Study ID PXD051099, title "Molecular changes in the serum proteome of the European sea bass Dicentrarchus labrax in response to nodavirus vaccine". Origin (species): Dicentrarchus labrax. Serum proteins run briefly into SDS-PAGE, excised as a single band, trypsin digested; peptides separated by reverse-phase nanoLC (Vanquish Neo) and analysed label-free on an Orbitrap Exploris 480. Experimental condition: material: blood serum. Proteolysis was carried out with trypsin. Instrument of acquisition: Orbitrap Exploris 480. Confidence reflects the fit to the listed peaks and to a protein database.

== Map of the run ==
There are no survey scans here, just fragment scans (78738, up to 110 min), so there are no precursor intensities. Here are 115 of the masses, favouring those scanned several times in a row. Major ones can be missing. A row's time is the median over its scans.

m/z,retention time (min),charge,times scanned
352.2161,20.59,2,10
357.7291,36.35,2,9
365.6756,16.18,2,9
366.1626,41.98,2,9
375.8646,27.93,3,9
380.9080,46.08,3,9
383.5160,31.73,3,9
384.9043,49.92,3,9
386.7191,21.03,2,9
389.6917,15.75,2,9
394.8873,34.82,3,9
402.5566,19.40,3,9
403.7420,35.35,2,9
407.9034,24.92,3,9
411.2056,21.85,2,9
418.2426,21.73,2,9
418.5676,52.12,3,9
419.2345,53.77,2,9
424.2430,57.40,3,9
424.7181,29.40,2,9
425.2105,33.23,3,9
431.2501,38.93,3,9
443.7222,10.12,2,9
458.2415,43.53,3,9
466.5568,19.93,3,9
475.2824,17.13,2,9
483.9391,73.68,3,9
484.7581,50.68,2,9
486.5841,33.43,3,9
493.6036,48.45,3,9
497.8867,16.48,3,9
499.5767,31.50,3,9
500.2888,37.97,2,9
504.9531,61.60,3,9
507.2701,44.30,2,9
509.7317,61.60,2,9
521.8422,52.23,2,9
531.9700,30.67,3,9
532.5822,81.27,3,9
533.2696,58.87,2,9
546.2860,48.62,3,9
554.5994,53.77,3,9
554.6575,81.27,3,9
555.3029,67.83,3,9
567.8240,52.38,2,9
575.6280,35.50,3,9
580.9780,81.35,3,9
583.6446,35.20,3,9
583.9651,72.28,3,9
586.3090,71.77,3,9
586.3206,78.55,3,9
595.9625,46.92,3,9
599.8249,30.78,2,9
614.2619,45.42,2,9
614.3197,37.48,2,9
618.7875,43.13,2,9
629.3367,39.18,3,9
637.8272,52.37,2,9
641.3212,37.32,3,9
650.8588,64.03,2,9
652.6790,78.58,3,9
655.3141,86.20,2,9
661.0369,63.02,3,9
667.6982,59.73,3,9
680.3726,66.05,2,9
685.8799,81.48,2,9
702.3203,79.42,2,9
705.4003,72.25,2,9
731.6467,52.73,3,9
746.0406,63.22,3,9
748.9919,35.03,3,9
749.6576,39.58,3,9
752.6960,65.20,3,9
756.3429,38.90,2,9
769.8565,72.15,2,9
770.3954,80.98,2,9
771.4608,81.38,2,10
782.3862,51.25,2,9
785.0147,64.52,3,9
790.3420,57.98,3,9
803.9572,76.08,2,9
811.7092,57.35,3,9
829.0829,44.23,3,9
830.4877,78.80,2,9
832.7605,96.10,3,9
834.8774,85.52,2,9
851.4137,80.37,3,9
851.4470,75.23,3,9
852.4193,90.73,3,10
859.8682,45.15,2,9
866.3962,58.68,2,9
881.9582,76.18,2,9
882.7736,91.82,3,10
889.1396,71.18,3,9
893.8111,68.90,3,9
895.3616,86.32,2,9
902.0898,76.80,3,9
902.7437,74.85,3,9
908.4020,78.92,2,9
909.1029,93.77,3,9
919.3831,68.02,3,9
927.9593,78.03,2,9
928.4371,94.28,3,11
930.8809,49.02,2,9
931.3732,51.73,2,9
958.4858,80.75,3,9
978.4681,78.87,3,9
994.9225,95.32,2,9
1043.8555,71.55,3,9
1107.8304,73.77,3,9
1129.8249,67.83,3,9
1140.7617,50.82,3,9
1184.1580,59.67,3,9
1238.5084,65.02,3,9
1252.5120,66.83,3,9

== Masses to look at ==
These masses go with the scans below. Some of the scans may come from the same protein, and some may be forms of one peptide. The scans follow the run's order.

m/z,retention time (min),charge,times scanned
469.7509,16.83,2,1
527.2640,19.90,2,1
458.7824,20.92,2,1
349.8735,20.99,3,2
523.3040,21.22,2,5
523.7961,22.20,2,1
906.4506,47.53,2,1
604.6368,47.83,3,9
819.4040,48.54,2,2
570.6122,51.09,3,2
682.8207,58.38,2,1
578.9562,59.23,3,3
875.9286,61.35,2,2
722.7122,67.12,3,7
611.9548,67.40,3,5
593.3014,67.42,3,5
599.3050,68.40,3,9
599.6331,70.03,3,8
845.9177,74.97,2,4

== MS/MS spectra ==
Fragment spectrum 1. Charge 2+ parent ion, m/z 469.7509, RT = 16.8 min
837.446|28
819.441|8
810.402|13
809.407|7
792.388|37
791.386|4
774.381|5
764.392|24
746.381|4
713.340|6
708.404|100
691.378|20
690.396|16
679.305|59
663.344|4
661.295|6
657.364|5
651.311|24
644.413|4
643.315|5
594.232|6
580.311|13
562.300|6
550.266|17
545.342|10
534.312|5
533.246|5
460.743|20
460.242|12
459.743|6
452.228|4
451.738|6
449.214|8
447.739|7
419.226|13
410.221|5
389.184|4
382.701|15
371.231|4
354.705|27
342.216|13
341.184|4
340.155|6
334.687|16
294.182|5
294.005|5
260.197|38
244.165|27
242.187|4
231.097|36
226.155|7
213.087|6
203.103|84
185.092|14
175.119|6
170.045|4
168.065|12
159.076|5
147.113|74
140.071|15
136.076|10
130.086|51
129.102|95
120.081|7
Peptide call: TEYRELK
How sure: 99%
Source protein: Apolipoprotein A-I (LOC127362115, A0A8P4GDQ8)
What each peak is: {"y_1 +K": 147.11, "y_2 +L": 260.20, "y_4 +RE": 545.34, "y_5 +Y": 708.40, "y_5++": 354.71, "y_6 +E": 837.45, "y_6++": 419.23, "b_2 +TE": 231.10, "b_4 +YR": 550.27, "b_5 +E": 679.31, "b_5++": 340.16, "b_6 +L": 792.39, "y_1-H2O": 129.10, "y_1-NH3": 130.09, "y_2-H2O": 242.19, "y_3-H2O": 371.23, "y_5-H2O": 690.40, "y_5-NH3": 691.38, "y_6-H2O": 819.44, "y_6-H2O++": 410.22, "b_2-H2O": 213.09, "b_5-H2O": 661.30, "b_6-H2O": 774.38, "a_2": 203.10, "a_5": 651.31, "a_6": 764.39, "precursor-H2O++": 460.74, "int. EYR": 449.21, "int. YREL": 562.30, "imm(Y)": 136.08}

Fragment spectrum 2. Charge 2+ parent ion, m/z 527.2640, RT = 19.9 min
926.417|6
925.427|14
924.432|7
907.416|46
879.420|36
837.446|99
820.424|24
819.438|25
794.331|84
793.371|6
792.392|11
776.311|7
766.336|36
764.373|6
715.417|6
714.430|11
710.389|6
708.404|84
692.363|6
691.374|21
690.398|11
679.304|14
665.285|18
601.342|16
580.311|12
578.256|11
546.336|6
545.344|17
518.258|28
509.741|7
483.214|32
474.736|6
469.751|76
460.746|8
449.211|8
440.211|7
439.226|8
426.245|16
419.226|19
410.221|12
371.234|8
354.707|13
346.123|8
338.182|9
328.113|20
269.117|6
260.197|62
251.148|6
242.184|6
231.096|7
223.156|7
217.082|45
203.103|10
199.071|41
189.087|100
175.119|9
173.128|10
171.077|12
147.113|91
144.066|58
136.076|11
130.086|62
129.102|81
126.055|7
Compared with scan 1, this peptide measures about 115.03 Da heavier. Recurring here: scan 1's y_1, y_2, y_4, y_5, y_5++, y_6 and y_6++. Moved by the same mass: scan 1's b_2 to 346.12 (b_3 here), b_4 to 665.29 (b_5 here), b_5 to 794.33 (b_6 here), b_6 to 907.42 (b_7 here).
Peptide call: DTEYRELK
How sure: 99%
Source protein: Apolipoprotein A-I (LOC127362115, A0A8P4GDQ8)
What each peak is: {"y_1 +K": 147.11, "y_2 +L": 260.20, "y_4 +RE": 545.34, "y_5 +Y": 708.40, "y_5++": 354.71, "y_6 +E": 837.45, "y_6++": 419.23, "y_7++ +T": 469.75, "b_2 +DT": 217.08, "b_3 +E": 346.12, "b_5 +YR": 665.29, "b_6 +E": 794.33, "b_7 +L": 907.42, "y_1-H2O": 129.10, "y_1-NH3": 130.09, "y_2-H2O": 242.18, "y_5-H2O": 690.40, "y_5-NH3": 691.37, "y_6-H2O": 819.44, "y_6-NH3": 820.42, "y_6-H2O++": 410.22, "y_7-H2O++": 460.75, "b_2-H2O": 199.07, "b_3-H2O": 328.11, "a_2": 189.09, "a_6": 766.34, "a_7": 879.42, "precursor-H2O++": 518.26, "int. TE-CO": 203.10, "int. TE": 231.10, "int. EYR": 449.21, "int. EYRE": 578.26, "imm(Y)": 136.08}

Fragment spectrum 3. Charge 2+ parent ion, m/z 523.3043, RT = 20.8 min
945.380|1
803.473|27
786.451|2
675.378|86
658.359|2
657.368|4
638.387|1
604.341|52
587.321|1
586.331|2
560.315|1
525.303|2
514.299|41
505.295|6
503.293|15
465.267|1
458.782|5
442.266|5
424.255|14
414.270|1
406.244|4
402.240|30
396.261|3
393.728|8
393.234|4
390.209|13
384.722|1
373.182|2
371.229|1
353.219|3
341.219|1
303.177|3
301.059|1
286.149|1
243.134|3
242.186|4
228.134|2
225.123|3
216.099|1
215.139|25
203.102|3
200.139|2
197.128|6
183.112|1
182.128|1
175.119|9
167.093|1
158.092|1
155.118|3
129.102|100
Peptide call: ELKATLSQR
How sure: 99%
Source protein: Apolipoprotein A-I (LOC127362115, A0A8P4GDQ8)
What each peak is: {"y_1 +R": 175.12, "y_2 +Q": 303.18, "y_3 +S": 390.21, "y_4 +L": 503.29, "y_5 +T": 604.34, "y_6 +A": 675.38, "y_7 +K": 803.47, "y_7++": 402.24, "y_8++ +L": 458.78, "b_2 +EL": 243.13, "b_3 +K": 371.23, "b_4 +A": 442.27, "y_1-NH3": 158.09, "y_2-NH3": 286.15, "y_3-NH3": 373.18, "y_5-H2O": 586.33, "y_5-NH3": 587.32, "y_6-H2O": 657.37, "y_7-NH3": 786.45, "y_7-H2O++": 393.23, "y_7-NH3++": 393.73, "b_2-H2O": 225.12, "b_3-H2O": 353.22, "b_4-H2O": 424.26, "b_5-H2O": 525.30, "b_6-H2O": 638.39, "a_2": 215.14, "a_4": 414.27, "precursor-H2O++": 514.30, "int. KA": 200.14, "int. SQ": 216.10, "int. LK": 242.19}

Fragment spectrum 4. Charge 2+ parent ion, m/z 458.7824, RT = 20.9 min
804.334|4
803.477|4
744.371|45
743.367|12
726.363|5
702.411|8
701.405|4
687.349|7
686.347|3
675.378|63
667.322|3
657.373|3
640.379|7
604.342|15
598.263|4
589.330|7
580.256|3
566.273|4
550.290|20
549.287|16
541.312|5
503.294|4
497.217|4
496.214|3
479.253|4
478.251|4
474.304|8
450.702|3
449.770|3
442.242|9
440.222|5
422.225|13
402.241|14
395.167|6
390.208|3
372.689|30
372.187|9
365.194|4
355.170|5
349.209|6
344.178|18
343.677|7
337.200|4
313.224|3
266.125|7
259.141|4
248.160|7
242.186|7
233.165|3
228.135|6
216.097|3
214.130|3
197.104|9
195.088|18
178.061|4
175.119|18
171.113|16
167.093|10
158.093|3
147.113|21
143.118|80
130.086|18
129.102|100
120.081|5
Relative to scan 3, the neutral mass is about 129.04 Da lighter. Recurring here: scan 3's y_1, y_3, y_4, y_5, y_6, y_7 and y_7++. Moved by the same mass: that scan's b_3 to 242.19 (b_2 here), b_4 to 313.22 (b_3 here).
Peptide call: LKATLSQR
How sure: 99%
Source protein: Apolipoprotein A-I (LOC127362115, A0A8P4GDQ8)
What each peak is: {"y_1 +R": 175.12, "y_3 +SQ": 390.21, "y_4 +L": 503.29, "y_5 +T": 604.34, "y_6 +A": 675.38, "y_7 +K": 803.48, "y_7++": 402.24, "b_2 +LK": 242.19, "b_3 +A": 313.22, "y_1-NH3": 158.09, "y_6-H2O": 657.37}

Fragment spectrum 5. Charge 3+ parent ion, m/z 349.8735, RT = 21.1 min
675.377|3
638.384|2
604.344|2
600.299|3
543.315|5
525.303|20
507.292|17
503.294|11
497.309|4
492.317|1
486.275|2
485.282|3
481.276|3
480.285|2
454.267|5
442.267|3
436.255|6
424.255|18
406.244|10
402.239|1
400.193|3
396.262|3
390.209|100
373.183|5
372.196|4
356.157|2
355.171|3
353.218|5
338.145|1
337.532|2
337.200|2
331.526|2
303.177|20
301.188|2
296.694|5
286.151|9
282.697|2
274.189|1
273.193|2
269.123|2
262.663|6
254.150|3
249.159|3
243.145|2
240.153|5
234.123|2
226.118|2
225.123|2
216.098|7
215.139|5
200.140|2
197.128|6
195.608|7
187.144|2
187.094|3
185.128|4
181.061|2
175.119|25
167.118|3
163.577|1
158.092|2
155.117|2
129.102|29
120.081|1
Peptide call: ELKATLSQR selected as M+2
How sure: 99%
Source protein: Apolipoprotein A-I (LOC127362115, A0A8P4GDQ8)
What each peak is: {"y_1 +R": 175.12, "y_2 +Q": 303.18, "y_3 +S": 390.21, "y_3++": 195.61, "y_4 +L": 503.29, "y_5 +T": 604.34, "y_6 +A": 675.38, "y_7++ +K": 402.24, "b_4": 442.27, "b_5 +T": 543.32, "y_1-NH3": 158.09, "y_2-NH3": 286.15, "y_3-H2O": 372.20, "y_3-NH3": 373.18, "y_3-NH3++": 187.09, "y_4-H2O": 485.28, "y_4-H2O++": 243.15, "b_2-H2O": 225.12, "b_3-H2O": 353.22, "b_4-H2O": 424.26, "b_5-H2O": 525.30, "b_6-H2O": 638.38, "a_2": 215.14, "int. KA": 200.14, "int. SQ": 216.10, "int. KAT": 301.19}

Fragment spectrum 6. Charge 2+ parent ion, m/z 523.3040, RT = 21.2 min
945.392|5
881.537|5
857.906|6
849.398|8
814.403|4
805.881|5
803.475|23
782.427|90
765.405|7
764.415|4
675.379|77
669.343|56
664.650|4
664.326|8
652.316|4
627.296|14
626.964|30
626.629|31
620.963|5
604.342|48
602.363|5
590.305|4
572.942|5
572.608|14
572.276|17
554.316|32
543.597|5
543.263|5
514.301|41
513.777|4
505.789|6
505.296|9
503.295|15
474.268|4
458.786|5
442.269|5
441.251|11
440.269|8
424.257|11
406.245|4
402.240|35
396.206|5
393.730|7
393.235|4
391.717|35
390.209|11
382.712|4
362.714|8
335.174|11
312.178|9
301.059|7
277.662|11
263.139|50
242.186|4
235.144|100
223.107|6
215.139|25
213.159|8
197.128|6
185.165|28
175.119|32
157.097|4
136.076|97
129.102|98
The same precursor as scan 3 and at about the same time. Shared peaks include that scan's y_1, y_3, y_4, y_5, y_6, y_7, y_7++ and y_8++.
Peptide call: ELKATLSQR
How sure: 99%
Source protein: Apolipoprotein A-I (LOC127362115, A0A8P4GDQ8)
What each peak is: {"y_1 +R": 175.12, "y_3 +SQ": 390.21, "y_4 +L": 503.30, "y_5 +T": 604.34, "y_6 +A": 675.38, "y_7 +K": 803.48, "y_7++": 402.24, "y_8++ +L": 458.79, "b_4": 442.27, "y_7-H2O++": 393.24, "y_7-NH3++": 393.73, "b_4-H2O": 424.26, "a_2": 215.14, "precursor-H2O++": 514.30}

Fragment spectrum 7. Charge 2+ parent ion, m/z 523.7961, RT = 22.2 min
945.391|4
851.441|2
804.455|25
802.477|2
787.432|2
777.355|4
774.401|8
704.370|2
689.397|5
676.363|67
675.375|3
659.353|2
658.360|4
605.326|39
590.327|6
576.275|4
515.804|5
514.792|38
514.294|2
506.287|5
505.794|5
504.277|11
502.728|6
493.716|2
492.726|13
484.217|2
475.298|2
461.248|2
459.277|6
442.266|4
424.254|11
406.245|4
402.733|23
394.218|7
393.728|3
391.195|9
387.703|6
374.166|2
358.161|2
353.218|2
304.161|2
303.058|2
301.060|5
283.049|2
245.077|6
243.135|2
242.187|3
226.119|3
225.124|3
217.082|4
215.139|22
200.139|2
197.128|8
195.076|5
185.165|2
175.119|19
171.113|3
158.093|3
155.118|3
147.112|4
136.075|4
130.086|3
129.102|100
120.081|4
Compared with scan 3, this peptide measures about 0.98 Da heavier. The peaks in common include that scan's b_2, b_4 and y_1. Shifted by that mass: scan 3's y_2 to 304.16, y_3 to 391.20, y_4 to 504.28, y_5 to 605.33, y_6 to 676.36.
Peptide call: ELKATLSQ[+0.9840]R
How sure: 99%
Source protein: Apolipoprotein A-I (LOC127362115, A0A8P4GDQ8)
What each peak is: {"y_1 +R": 175.12, "y_2 +Q[+0.9840]": 304.16, "y_3 +S": 391.20, "y_4 +L": 504.28, "y_5 +T": 605.33, "y_6 +A": 676.36, "y_7 +K": 804.46, "y_7++": 402.73, "y_8++ +L": 459.28, "b_2 +EL": 243.14, "b_4 +KA": 442.27, "y_1-NH3": 158.09, "y_3-NH3": 374.17, "y_6-H2O": 658.36, "y_7-NH3": 787.43, "y_7-H2O++": 393.73, "y_7-NH3++": 394.22, "b_2-H2O": 225.12, "b_3-H2O": 353.22, "b_4-H2O": 424.25, "a_2": 215.14, "precursor-H2O++": 514.79, "int. KA": 200.14, "int. SQ[+0.9840]": 217.08, "int. LK": 242.19}

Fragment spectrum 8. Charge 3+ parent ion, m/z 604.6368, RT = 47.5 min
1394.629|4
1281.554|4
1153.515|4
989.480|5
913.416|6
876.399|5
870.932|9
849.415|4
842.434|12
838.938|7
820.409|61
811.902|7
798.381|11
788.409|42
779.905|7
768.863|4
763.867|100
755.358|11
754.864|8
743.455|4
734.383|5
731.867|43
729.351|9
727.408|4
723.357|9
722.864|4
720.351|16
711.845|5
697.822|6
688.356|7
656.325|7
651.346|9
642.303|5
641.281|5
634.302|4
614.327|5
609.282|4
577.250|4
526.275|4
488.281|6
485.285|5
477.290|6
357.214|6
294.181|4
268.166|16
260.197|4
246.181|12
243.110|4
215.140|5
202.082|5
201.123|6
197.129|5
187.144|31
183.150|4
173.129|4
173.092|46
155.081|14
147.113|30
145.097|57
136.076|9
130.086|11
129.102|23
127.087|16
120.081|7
Peptide call: ATLSQRLEDM[+15.9949]YNQVK
How sure: 99%
Source protein: Apolipoprotein A-I (LOC127362115, A0A8P4GDQ8)
What each peak is: {"y_1 +K": 147.11, "y_2 +V": 246.18, "y_4 +NQ": 488.28, "y_5 +Y": 651.35, "y_6 +M[+15.9949]": 798.38, "y_7 +D": 913.42, "y_10++ +RLE": 656.33, "y_11++ +Q": 720.35, "y_12++ +S": 763.87, "y_13++ +L": 820.41, "y_14++ +T": 870.93, "b_2 +AT": 173.09, "y_1-H2O": 129.10, "y_1-NH3": 130.09, "y_3-NH3": 357.21, "y_6-CH4SO": 734.38, "y_7-CH4SO": 849.42, "y_11-CH4SO++": 688.36, "y_12-CH4SO++": 731.87, "y_12-H2O++": 754.86, "y_12-NH3++": 755.36, "y_13-CH4SO++": 788.41, "y_13-NH3++": 811.90, "y_14-CH4SO++": 838.94, "b_2-H2O": 155.08, "b_3-H2O": 268.17, "a_2": 145.10, "int. LS-CO": 173.13, "int. TL-CO": 187.14, "int. TL-H2O": 197.13, "int. LS": 201.12, "int. TL": 215.14, "int. NQ": 243.11, "int. LSQR": 485.29, "imm(Y)": 136.08}

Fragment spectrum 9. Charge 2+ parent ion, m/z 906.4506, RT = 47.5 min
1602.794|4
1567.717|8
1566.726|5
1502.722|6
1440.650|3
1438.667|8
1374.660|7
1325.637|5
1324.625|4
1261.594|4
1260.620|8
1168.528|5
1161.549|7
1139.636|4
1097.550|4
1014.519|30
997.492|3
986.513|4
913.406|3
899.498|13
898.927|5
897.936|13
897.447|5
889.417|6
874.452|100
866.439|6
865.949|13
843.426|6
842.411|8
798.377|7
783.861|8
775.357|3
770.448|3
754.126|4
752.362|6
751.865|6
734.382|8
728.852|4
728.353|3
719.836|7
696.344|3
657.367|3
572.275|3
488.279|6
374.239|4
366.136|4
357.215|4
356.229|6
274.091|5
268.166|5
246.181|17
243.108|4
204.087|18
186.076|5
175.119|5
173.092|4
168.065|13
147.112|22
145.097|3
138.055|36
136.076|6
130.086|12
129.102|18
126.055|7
Same neutral mass as scan 8, in a different charge state and at about the same time. Shared peaks include scan 8's b_2, y_1, y_2, y_4, y_6 and y_7.
Peptide call: ATLSQRLEDM[+15.9949]YNQVK
How sure: 99%
Source protein: Apolipoprotein A-I (LOC127362115, A0A8P4GDQ8)
What each peak is: {"y_1 +K": 147.11, "y_2 +V": 246.18, "y_3 +Q": 374.24, "y_4 +N": 488.28, "y_6 +M[+15.9949]Y": 798.38, "y_7 +D": 913.41, "b_2 +AT": 173.09, "b_6": 657.37, "b_7 +L": 770.45, "b_8 +E": 899.50, "b_9 +D": 1014.52, "b_10 +M[+15.9949]": 1161.55, "b_11 +Y": 1324.63, "b_12 +N": 1438.67, "b_12++": 719.84, "b_13 +Q": 1566.73, "b_13++": 783.86, "y_1-H2O": 129.10, "y_1-NH3": 130.09, "y_3-H2O": 356.23, "y_3-NH3": 357.22, "y_6-CH4SO": 734.38, "b_3-H2O": 268.17, "b_9-NH3": 997.49, "b_10-CH4SO": 1097.55, "b_10-H2O++": 572.28, "b_11-CH4SO": 1260.62, "b_12-CH4SO": 1374.66, "b_13-CH4SO": 1502.72, "b_13-NH3++": 775.36, "a_2": 145.10, "precursor-CH4SO++": 874.45, "precursor-H2O++": 897.45, "precursor-NH3++": 897.94, "imm(Y)": 136.08, "b_11 iso1": 1325.64, "b_13 iso1": 1567.72}

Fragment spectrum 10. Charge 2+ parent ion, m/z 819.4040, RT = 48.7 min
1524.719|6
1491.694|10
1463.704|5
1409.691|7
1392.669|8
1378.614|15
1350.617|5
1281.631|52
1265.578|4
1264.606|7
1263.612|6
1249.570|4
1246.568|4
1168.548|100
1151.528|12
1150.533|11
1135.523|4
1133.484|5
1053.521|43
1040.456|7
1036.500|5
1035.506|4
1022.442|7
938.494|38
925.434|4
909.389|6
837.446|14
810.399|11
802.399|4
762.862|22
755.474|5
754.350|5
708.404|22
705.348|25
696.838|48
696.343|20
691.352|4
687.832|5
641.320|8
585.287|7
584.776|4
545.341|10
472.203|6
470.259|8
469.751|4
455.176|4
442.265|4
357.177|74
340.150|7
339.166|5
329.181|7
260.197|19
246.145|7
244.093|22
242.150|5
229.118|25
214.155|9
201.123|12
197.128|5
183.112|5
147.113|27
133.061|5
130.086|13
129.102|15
Against scan 2, this peptide measures about 584.28 Da heavier. Recurring here: scan 2's y_1, y_2, y_4, y_5, y_6 and y_7++. Shifted by that mass: scan 2's b_5 to 1249.57 (b_10 here), b_6 to 1378.61 (b_11 here), b_7 to 1491.69 (b_12 here).
Peptide call: LDQLDDTEYRELK
How sure: 99%
Source protein: Apolipoprotein A-I (LOC127362115, A0A8P4GDQ8)
What each peak is: {"y_1 +K": 147.11, "y_2 +L": 260.20, "y_4 +RE": 545.34, "y_5 +Y": 708.40, "y_6 +E": 837.45, "y_7 +T": 938.49, "y_7++": 469.75, "y_8 +D": 1053.52, "y_9 +D": 1168.55, "y_9++": 584.78, "y_10 +L": 1281.63, "y_10++": 641.32, "y_11 +Q": 1409.69, "y_11++": 705.35, "y_12 +D": 1524.72, "y_12++": 762.86, "b_2 +LD": 229.12, "b_3 +Q": 357.18, "b_4 +L": 470.26, "b_5 +D": 585.29, "b_10": 1249.57, "b_11 +E": 1378.61, "b_12 +L": 1491.69, "y_1-H2O": 129.10, "y_1-NH3": 130.09, "y_8-H2O": 1035.51, "y_8-NH3": 1036.50, "y_9-H2O": 1150.53, "y_9-NH3": 1151.53, "y_10-H2O": 1263.61, "y_10-NH3": 1264.61, "y_11-NH3": 1392.67, "y_11-H2O++": 696.34, "y_11-NH3++": 696.84, "y_12-NH3++": 754.35, "b_3-H2O": 339.17, "b_3-NH3": 340.15, "a_2": 201.12, "a_3": 329.18, "a_4": 442.27, "a_11": 1350.62, "a_12": 1463.70, "precursor-H2O++": 810.40, "int. QL-CO": 214.16, "int. QL": 242.15, "int. DQ": 244.09, "int. DQLD": 472.20}

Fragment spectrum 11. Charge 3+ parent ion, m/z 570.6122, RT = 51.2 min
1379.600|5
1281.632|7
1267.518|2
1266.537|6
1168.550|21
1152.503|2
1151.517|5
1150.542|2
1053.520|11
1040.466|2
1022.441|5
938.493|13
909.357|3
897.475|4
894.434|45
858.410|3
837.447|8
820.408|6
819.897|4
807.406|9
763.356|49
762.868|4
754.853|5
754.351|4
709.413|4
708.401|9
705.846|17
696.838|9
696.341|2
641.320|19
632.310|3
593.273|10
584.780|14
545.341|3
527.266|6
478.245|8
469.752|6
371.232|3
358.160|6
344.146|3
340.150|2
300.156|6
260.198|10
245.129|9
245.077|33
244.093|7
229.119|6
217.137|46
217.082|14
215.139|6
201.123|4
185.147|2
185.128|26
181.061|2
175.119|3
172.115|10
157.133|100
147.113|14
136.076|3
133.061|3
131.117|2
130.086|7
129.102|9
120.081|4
Against scan 10, the neutral mass is about 72.02 Da heavier. The peaks in common include that scan's y_6, y_7, y_7++, y_8, y_9, y_9++, y_10 and y_10++.
Peptide call: ALDQ[+0.9840]LDDTEYRELK
How sure: 99%
Source protein: Apolipoprotein A-I (LOC127362115, A0A8P4GDQ8)
What each peak is: {"y_1 +K": 147.11, "y_2 +L": 260.20, "y_4 +RE": 545.34, "y_5 +Y": 708.40, "y_6 +E": 837.45, "y_7 +T": 938.49, "y_7++": 469.75, "y_8 +D": 1053.52, "y_8++": 527.27, "y_9 +D": 1168.55, "y_9++": 584.78, "y_10 +L": 1281.63, "y_10++": 641.32, "y_11++ +Q[+0.9840]": 705.85, "y_12++ +D": 763.36, "y_13++ +L": 819.90, "b_2 +AL": 185.13, "b_3 +D": 300.16, "y_1-H2O": 129.10, "y_1-NH3": 130.09, "y_3-H2O": 371.23, "y_9-H2O": 1150.54, "y_9-NH3": 1151.52, "y_10-H2O++": 632.31, "y_11-H2O++": 696.84, "y_12-H2O++": 754.35, "a_2": 157.13, "int. LD-CO": 201.12, "int. DT": 217.08, "int. LD": 229.12, "int. DQ[+0.9840]": 245.08, "int. LDD": 344.15, "int. LDQ[+0.9840]": 358.16, "imm(Y)": 136.08, "y_12-H2O++ iso1": 754.85}

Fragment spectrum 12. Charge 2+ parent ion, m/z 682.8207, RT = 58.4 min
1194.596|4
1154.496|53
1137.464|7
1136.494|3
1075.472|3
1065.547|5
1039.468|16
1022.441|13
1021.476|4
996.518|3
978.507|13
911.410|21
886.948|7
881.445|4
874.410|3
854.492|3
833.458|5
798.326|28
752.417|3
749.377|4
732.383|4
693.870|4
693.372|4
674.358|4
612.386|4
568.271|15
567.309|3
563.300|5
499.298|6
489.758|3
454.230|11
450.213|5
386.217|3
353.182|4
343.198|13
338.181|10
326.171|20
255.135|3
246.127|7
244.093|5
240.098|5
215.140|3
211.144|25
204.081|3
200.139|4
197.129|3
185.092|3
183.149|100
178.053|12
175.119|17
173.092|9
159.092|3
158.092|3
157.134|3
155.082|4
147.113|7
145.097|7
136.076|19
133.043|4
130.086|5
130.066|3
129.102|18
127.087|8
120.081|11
Peptide call: [+26.0157]-ALDQLDDTEYR
How sure: 70%
Source protein: Apolipoprotein A-I (LOC127362115, A0A8P4GDQ8), if the peptide is right
What each peak is: {"y_1 +R": 175.12, "y_2 +Y": 338.18, "y_4 +TE": 568.27, "y_6 +DD": 798.33, "y_7 +L": 911.41, "y_8 +Q": 1039.47, "y_9 +D": 1154.50, "b_2 +[+26.0157]-AL": 211.14, "b_3 +D": 326.17, "b_4 +Q": 454.23, "b_5 +L": 567.31, "y_1-NH3": 158.09, "y_8-NH3": 1022.44, "y_9-H2O": 1136.49, "y_9-NH3": 1137.46, "a_2": 183.15, "int. DQ": 244.09, "imm(Y)": 136.08}

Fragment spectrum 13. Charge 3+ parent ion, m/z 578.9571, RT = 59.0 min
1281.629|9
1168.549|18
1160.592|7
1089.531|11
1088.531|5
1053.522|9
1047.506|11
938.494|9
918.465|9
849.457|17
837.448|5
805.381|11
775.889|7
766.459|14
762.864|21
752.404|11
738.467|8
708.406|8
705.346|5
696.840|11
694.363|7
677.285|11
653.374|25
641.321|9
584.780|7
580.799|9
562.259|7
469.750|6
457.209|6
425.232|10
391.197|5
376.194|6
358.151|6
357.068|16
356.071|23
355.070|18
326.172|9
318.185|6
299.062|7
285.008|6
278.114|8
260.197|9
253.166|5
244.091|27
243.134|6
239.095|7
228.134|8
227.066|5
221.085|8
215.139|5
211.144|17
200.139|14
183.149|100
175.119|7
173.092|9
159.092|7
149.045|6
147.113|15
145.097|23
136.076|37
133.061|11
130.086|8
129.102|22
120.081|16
Against scan 11, this peptide measures about 25.03 Da heavier. Recurring here: scan 11's y_6, y_7, y_7++, y_8, y_9, y_9++, y_10 and y_10++.
Peptide call: [+26.0157]-ALDQLDDTEYRELK
How sure: 75%
Source protein: Apolipoprotein A-I (LOC127362115, A0A8P4GDQ8), if the peptide is right
What each peak is: {"y_1 +K": 147.11, "y_2 +L": 260.20, "y_5 +YRE": 708.41, "y_6 +E": 837.45, "y_7 +T": 938.49, "y_7++": 469.75, "y_8 +D": 1053.52, "y_9 +D": 1168.55, "y_9++": 584.78, "y_10 +L": 1281.63, "y_10++": 641.32, "y_11++ +Q": 705.35, "y_12++ +D": 762.86, "b_2 +[+26.0157]-AL": 211.14, "b_3 +D": 326.17, "y_1-H2O": 129.10, "y_1-NH3": 130.09, "y_11-NH3++": 696.84, "a_2": 183.15, "int. EL-CO": 215.14, "int. EL": 243.13, "int. DQ": 244.09, "imm(Y)": 136.08}

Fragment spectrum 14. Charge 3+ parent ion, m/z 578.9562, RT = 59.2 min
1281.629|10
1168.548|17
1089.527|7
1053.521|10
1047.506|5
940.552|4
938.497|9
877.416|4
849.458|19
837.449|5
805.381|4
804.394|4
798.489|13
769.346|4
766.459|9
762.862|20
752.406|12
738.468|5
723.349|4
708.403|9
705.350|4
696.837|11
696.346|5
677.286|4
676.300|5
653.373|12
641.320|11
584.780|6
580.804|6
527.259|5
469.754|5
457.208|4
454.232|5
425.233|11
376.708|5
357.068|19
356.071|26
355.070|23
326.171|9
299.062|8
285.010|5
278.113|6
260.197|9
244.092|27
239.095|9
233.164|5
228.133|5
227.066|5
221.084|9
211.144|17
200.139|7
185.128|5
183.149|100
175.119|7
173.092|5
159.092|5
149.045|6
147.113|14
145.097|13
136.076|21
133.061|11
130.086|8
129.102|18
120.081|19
Against scan 11, the neutral mass is about 25.03 Da heavier. The peaks in common include that scan's y_7, y_7++, y_8, y_8++, y_9, y_9++, y_10 and y_10++.
Peptide call: [+26.0157]-ALDQLDDTEYRELK
How sure: 80%
Source protein: Apolipoprotein A-I (LOC127362115, A0A8P4GDQ8), if the peptide is right
What each peak is: {"y_1 +K": 147.11, "y_2 +L": 260.20, "y_5 +YRE": 708.40, "y_6 +E": 837.45, "y_7 +T": 938.50, "y_7++": 469.75, "y_8 +D": 1053.52, "y_8++": 527.26, "y_9 +D": 1168.55, "y_9++": 584.78, "y_10 +L": 1281.63, "y_10++": 641.32, "y_11++ +Q": 705.35, "y_12++ +D": 762.86, "b_2 +[+26.0157]-AL": 211.14, "b_3 +D": 326.17, "b_4 +Q": 454.23, "y_1-H2O": 129.10, "y_1-NH3": 130.09, "y_11-H2O++": 696.35, "y_11-NH3++": 696.84, "a_2": 183.15, "int. DQ": 244.09, "imm(Y)": 136.08}

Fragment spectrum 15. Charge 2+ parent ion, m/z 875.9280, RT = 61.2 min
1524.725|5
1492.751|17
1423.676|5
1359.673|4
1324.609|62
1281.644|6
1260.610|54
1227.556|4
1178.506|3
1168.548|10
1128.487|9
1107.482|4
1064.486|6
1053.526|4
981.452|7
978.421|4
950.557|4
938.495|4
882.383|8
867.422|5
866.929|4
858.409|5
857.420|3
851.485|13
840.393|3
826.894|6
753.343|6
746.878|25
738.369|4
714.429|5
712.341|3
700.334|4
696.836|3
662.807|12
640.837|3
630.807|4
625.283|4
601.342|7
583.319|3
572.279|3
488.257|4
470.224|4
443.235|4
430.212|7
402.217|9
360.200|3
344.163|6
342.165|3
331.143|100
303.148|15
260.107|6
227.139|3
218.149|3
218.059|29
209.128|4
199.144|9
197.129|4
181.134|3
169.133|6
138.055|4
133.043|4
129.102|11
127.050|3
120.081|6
Peptide call: [+42.0106]-ALDQLDDTEYRELK
How sure: 35%
Source protein: Apolipoprotein A-I (LOC127362115, A0A8P4GDQ8), if the peptide is right
What each peak is: {"y_7": 938.50, "y_8 +D": 1053.53, "y_9 +D": 1168.55, "y_10 +L": 1281.64, "y_12 +DQ": 1524.73, "b_2 +[+42.0106]-AL": 227.14, "b_3 +D": 342.17, "b_4 +Q": 470.22, "b_5 +L": 583.32, "y_1-H2O": 129.10, "y_11-NH3++": 696.84, "b_2-H2O": 209.13, "a_2": 199.14, "precursor-H2O++": 866.93, "precursor-NH3++": 867.42}

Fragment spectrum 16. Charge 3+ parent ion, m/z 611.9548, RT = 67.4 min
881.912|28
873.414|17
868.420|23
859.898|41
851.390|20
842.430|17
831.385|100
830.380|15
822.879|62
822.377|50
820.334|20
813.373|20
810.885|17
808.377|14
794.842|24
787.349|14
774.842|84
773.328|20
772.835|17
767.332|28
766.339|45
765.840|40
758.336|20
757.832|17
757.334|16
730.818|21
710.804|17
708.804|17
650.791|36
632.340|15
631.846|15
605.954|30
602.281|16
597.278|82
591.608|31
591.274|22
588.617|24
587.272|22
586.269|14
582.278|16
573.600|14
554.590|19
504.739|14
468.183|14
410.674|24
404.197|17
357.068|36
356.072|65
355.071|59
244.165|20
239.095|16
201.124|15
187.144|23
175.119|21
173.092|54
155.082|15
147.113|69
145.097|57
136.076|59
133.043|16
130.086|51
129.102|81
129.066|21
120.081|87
Peptide call: not identified

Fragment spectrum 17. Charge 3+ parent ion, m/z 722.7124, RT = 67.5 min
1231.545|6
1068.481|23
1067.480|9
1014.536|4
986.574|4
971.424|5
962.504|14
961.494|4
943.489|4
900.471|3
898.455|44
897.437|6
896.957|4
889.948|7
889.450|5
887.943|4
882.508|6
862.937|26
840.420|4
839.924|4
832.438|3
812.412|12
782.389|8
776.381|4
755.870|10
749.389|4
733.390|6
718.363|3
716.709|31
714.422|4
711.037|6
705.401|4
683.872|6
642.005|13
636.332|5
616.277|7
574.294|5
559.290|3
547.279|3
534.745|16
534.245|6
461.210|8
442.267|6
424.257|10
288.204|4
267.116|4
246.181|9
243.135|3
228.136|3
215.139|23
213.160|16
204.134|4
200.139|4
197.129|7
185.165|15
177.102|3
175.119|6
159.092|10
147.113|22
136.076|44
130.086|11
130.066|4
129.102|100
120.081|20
Relative to scan 3, the neutral mass is about 1120.52 Da heavier. Recurring here: scan 3's b_2 and b_4. Moved by the same mass, divided by the ion's charge: that scan's y_7++ to 962.50 (y_16++ here).
Peptide call: ELKATLSQRLEDMYNQVK
How sure: 99%
Source protein: Apolipoprotein A-I (LOC127362115, A0A8P4GDQ8)
What each peak is: {"y_1 +K": 147.11, "y_2 +V": 246.18, "y_6": 782.39, "y_12++": 755.87, "y_13++ +L": 812.41, "y_14++ +T": 862.94, "y_15++ +A": 898.46, "y_16++ +K": 962.50, "y_16+++": 642.01, "b_2 +EL": 243.14, "b_4 +KA": 442.27, "b_14++": 839.92, "b_15++ +N": 896.96, "y_1-H2O": 129.10, "y_1-NH3": 130.09, "y_15-H2O++": 889.45, "y_15-NH3++": 889.95, "b_4-H2O": 424.26, "b_12-H2O++": 683.87, "b_13-H2O++": 749.39, "b_15-H2O++": 887.94, "a_2": 215.14, "precursor-H2O+++": 716.71, "int. KA": 200.14, "int. QV": 228.14, "imm(Y)": 136.08, "b_14++ iso1": 840.42}

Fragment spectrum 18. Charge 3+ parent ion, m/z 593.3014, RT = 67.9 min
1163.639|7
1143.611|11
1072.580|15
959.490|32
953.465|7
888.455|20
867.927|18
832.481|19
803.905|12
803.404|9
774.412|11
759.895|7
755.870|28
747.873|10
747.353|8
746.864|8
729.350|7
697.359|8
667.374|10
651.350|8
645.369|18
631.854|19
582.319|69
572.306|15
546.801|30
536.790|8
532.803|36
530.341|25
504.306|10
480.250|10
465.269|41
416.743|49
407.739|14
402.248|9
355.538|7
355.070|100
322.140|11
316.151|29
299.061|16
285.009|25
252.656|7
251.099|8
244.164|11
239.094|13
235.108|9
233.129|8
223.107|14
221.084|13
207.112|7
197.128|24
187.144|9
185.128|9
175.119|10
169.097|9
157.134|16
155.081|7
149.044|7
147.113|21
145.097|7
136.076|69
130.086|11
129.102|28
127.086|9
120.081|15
Peptide call: ATLS[-18.0106]QRLEDMYNQVK
How sure: 10%
Next best: ATLSQRLED[-18.0106]MYNQVK (prob. 10%); ATLSQRLE[-18.0106]DMYNQVK (prob. 5%); AT[-18.0106]LSQRLEDMYNQVK (prob. 5%)
Positional isomers that this scan does not fully resolve.
Source protein: Apolipoprotein A-I (LOC127362115, A0A8P4GDQ8), if the peptide is right
What each peak is (top candidate): {"y_1 +K": 147.11, "y_5": 651.35, "y_12++": 746.86, "y_13++ +L": 803.40, "y_1-H2O": 129.10, "y_1-NH3": 130.09, "b_2-H2O": 155.08, "a_2": 145.10, "imm(Y)": 136.08, "y_13++ iso1": 803.91}

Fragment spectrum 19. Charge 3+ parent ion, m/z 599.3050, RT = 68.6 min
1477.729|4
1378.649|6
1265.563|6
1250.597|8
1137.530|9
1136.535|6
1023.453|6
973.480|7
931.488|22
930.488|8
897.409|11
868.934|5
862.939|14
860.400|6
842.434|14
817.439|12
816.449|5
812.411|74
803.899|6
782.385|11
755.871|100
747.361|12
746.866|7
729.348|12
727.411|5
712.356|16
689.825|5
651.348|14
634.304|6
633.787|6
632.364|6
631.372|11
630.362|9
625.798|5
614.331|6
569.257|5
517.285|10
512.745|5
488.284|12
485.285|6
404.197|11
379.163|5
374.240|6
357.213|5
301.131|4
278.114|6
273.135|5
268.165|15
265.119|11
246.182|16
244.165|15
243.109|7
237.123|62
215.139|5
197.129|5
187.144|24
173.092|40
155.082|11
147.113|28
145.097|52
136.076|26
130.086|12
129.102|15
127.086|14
Compared with scan 9, the neutral mass is about 15.99 Da lighter. Recurring here: scan 9's b_2, y_1, y_2, y_3 and y_4. Shifted by that mass: that scan's y_6 to 782.39, y_7 to 897.41.
Peptide call: ATLSQRLEDMYNQVK
How sure: 99%
Source protein: Apolipoprotein A-I (LOC127362115, A0A8P4GDQ8)
What each peak is: {"y_1 +K": 147.11, "y_2 +V": 246.18, "y_3 +Q": 374.24, "y_4 +N": 488.28, "y_5 +Y": 651.35, "y_6 +M": 782.39, "y_7 +D": 897.41, "y_11++": 712.36, "y_12++ +S": 755.87, "y_13++ +L": 812.41, "y_14++ +T": 862.94, "b_2 +AT": 173.09, "y_1-H2O": 129.10, "y_1-NH3": 130.09, "y_3-NH3": 357.21, "y_12-H2O++": 746.87, "y_12-NH3++": 747.36, "y_13-NH3++": 803.90, "b_2-H2O": 155.08, "b_3-H2O": 268.17, "a_2": 145.10, "int. TL-CO": 187.14, "int. TL-H2O": 197.13, "int. TL": 215.14, "int. NQ": 243.11, "int. YN": 278.11, "int. LSQR": 485.29, "imm(Y)": 136.08}
Probably mixed in: TYNWLLC[+57.0215]PK (2+), giving y_2 244.17, b_2 265.12, b_3 379.16, y_3 404.20, y_5 630.36, y_6 816.45, y_7 930.49

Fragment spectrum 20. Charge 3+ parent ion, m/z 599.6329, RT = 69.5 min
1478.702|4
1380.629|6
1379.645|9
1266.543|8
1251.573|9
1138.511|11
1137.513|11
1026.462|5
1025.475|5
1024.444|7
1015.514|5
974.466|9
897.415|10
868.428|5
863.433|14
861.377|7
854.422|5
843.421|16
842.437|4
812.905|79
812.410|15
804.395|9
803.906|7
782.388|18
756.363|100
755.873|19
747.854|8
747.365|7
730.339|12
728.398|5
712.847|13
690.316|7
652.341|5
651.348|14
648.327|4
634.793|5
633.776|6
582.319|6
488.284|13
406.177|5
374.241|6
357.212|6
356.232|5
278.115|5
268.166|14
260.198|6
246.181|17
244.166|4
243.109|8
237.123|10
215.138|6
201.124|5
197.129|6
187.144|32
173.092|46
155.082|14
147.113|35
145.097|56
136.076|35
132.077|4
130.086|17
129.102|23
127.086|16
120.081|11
Compared with scan 19, the neutral mass is about 0.98 Da heavier. The peaks in common include that scan's b_2, y_1, y_2, y_3, y_4, y_5, y_6 and y_7. Moved by the same mass, divided by the ion's charge: that scan's y_11++ to 712.85, y_12++ to 756.36, y_13++ to 812.91, y_14++ to 863.43.
Peptide call: ATLSQ[+0.9840]RLEDMYNQVK
How sure: 99%
Source protein: Apolipoprotein A-I (LOC127362115, A0A8P4GDQ8)
What each peak is: {"y_1 +K": 147.11, "y_2 +V": 246.18, "y_3 +Q": 374.24, "y_4 +N": 488.28, "y_5 +Y": 651.35, "y_6 +M": 782.39, "y_7 +D": 897.42, "y_8 +E": 1026.46, "y_10++ +RL": 648.33, "y_11++ +Q[+0.9840]": 712.85, "y_12++ +S": 756.36, "y_13++ +L": 812.91, "y_14++ +T": 863.43, "b_2 +AT": 173.09, "b_9": 1015.51, "y_1-H2O": 129.10, "y_1-NH3": 130.09, "y_3-H2O": 356.23, "y_3-NH3": 357.21, "y_12-H2O++": 747.37, "y_12-NH3++": 747.85, "y_13-H2O++": 803.91, "y_13-NH3++": 804.40, "y_14-H2O++": 854.42, "b_2-H2O": 155.08, "b_3-H2O": 268.17, "a_2": 145.10, "int. TL-CO": 187.14, "int. TL-H2O": 197.13, "int. LS": 201.12, "int. TL": 215.14, "int. NQ": 243.11, "int. YN": 278.12, "imm(Y)": 136.08}

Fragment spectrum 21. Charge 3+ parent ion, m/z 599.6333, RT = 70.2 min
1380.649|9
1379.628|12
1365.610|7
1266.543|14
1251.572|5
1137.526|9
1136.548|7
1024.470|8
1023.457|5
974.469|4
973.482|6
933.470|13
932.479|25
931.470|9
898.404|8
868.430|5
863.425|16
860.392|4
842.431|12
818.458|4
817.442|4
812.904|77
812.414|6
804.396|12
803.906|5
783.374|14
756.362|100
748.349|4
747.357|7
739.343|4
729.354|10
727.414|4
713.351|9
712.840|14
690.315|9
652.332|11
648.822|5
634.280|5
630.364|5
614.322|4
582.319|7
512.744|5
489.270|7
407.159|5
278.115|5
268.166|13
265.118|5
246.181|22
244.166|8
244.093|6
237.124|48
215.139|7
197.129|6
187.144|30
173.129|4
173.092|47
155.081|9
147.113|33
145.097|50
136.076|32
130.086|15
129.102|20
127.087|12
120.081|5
Same precursor as scan 20. A modification may sit on another residue here, which would move the fragments between the two sites. Recurring here: that scan's b_2, y_1, y_2, y_11++, y_12++, y_13++ and y_14++.
Peptide call: ATLSQRLEDMYN[+0.9840]QVK
How sure: 50%
Next best: ATLSQRLEDMYNQ[+0.9840]VK (prob. 45%)
Positional isomers that this scan does not fully resolve.
Source protein: Apolipoprotein A-I (LOC127362115, A0A8P4GDQ8)
What each peak is (top candidate): {"y_1 +K": 147.11, "y_2 +V": 246.18, "y_4 +N[+0.9840]Q": 489.27, "y_5 +Y": 652.33, "y_6 +M": 783.37, "y_7 +D": 898.40, "y_10++ +RLE": 648.82, "y_11++ +Q": 712.84, "y_12++ +S": 756.36, "y_13++ +L": 812.90, "y_14++ +T": 863.43, "b_2 +AT": 173.09, "y_1-H2O": 129.10, "y_1-NH3": 130.09, "y_12-H2O++": 747.36, "y_13-H2O++": 803.91, "y_13-NH3++": 804.40, "b_2-H2O": 155.08, "b_3-H2O": 268.17, "a_2": 145.10, "int. TL-CO": 187.14, "int. TL-H2O": 197.13, "int. TL": 215.14, "int. N[+0.9840]Q": 244.09, "int. YN[+0.9840]Q": 407.16, "imm(Y)": 136.08}

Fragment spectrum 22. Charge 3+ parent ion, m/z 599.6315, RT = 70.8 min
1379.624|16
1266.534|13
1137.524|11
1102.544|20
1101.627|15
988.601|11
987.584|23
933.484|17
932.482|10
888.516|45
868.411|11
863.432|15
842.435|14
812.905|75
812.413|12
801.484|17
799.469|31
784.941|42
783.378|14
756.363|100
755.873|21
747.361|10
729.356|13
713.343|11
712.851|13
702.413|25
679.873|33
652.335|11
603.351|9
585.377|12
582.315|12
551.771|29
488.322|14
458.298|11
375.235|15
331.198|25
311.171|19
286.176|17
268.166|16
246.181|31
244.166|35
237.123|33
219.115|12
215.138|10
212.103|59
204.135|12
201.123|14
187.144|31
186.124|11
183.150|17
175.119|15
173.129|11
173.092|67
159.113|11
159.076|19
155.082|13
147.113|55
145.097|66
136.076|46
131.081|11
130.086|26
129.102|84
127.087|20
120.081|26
The same precursor as scan 20. A modification may sit on another residue here, which would move the fragments between the two sites. The peaks in common include that scan's b_2, y_1, y_2, y_11++, y_12++, y_13++ and y_14++.
Peptide call: ATLSQRLEDMYN[+0.9840]QVK
How sure: 55%
Next best: ATLSQRLEDMYNQ[+0.9840]VK (prob. 40%)
Positional isomers that this scan does not fully resolve.
Source protein: Apolipoprotein A-I (LOC127362115, A0A8P4GDQ8)
What each peak is (top candidate): {"y_1 +K": 147.11, "y_2 +V": 246.18, "y_5 +YN[+0.9840]Q": 652.34, "y_6 +M": 783.38, "y_11++": 712.85, "y_12++ +S": 756.36, "y_13++ +L": 812.91, "y_14++ +T": 863.43, "b_2 +AT": 173.09, "b_3 +L": 286.18, "y_1-H2O": 129.10, "y_1-NH3": 130.09, "y_12-H2O++": 747.36, "b_2-H2O": 155.08, "b_3-H2O": 268.17, "a_2": 145.10, "imm(Y)": 136.08}

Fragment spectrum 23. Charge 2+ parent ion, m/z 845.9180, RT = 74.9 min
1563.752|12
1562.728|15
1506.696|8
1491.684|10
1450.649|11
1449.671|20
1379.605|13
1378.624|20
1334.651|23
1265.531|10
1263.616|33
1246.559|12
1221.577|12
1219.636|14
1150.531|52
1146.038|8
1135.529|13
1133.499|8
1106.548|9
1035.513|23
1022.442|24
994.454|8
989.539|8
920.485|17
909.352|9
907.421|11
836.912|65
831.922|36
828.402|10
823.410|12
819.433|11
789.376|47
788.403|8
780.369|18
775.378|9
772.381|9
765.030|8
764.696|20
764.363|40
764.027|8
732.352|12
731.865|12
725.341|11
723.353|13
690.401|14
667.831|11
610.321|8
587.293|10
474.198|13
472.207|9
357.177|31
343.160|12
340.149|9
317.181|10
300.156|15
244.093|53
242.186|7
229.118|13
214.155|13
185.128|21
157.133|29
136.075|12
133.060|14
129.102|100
Peptide call: no peptide assigned

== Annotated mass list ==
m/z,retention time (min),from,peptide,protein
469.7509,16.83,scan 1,TEYRELK,Apolipoprotein A-I (A0A8P4GDQ8)
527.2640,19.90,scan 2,DTEYRELK,Apolipoprotein A-I (A0A8P4GDQ8)
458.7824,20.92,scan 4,LKATLSQR,Apolipoprotein A-I (A0A8P4GDQ8)
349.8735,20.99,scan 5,ELKATLSQR selected as M+2,Apolipoprotein A-I (A0A8P4GDQ8)
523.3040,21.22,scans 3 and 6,ELKATLSQR,Apolipoprotein A-I (A0A8P4GDQ8)
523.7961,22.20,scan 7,ELKATLSQ[+0.9840]R,Apolipoprotein A-I (A0A8P4GDQ8)
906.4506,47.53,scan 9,ATLSQRLEDM[+15.9949]YNQVK,Apolipoprotein A-I (A0A8P4GDQ8)
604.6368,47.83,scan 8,ATLSQRLEDM[+15.9949]YNQVK,Apolipoprotein A-I (A0A8P4GDQ8)
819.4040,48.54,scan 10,LDQLDDTEYRELK,Apolipoprotein A-I (A0A8P4GDQ8)
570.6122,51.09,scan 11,ALDQ[+0.9840]LDDTEYRELK,Apolipoprotein A-I (A0A8P4GDQ8)
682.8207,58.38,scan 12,[+26.0157]-ALDQLDDTEYR (uncertain),"Apolipoprotein A-I (A0A8P4GDQ8), if the peptide is right"
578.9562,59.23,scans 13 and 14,[+26.0157]-ALDQLDDTEYRELK (uncertain),"Apolipoprotein A-I (A0A8P4GDQ8), if the peptide is right"
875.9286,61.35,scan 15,[+42.0106]-ALDQLDDTEYRELK (only a guess),"Apolipoprotein A-I (A0A8P4GDQ8), if the peptide is right"
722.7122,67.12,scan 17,ELKATLSQRLEDMYNQVK,Apolipoprotein A-I (A0A8P4GDQ8)
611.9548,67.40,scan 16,not assigned,-
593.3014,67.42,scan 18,ATLS[-18.0106]QRLEDMYNQVK (only a guess),"Apolipoprotein A-I (A0A8P4GDQ8), if the peptide is right"
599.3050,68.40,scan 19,ATLSQRLEDMYNQVK,Apolipoprotein A-I (A0A8P4GDQ8)
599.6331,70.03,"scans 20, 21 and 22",ATLSQ[+0.9840]RLEDMYNQVK,Apolipoprotein A-I (A0A8P4GDQ8)
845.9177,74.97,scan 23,not assigned,-

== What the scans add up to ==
- Scans 1, 2, 3, 4, 5, 6, 7, 8, 9, 10, 11, 17, 19, 20, 21 and 22: 8 peptides of Apolipoprotein A-I (LOC127362115, A0A8P4GDQ8). These scans cover residues 50-78 of its 263 residues. Scans 12, 13, 14, 15 and 18 may belong here too.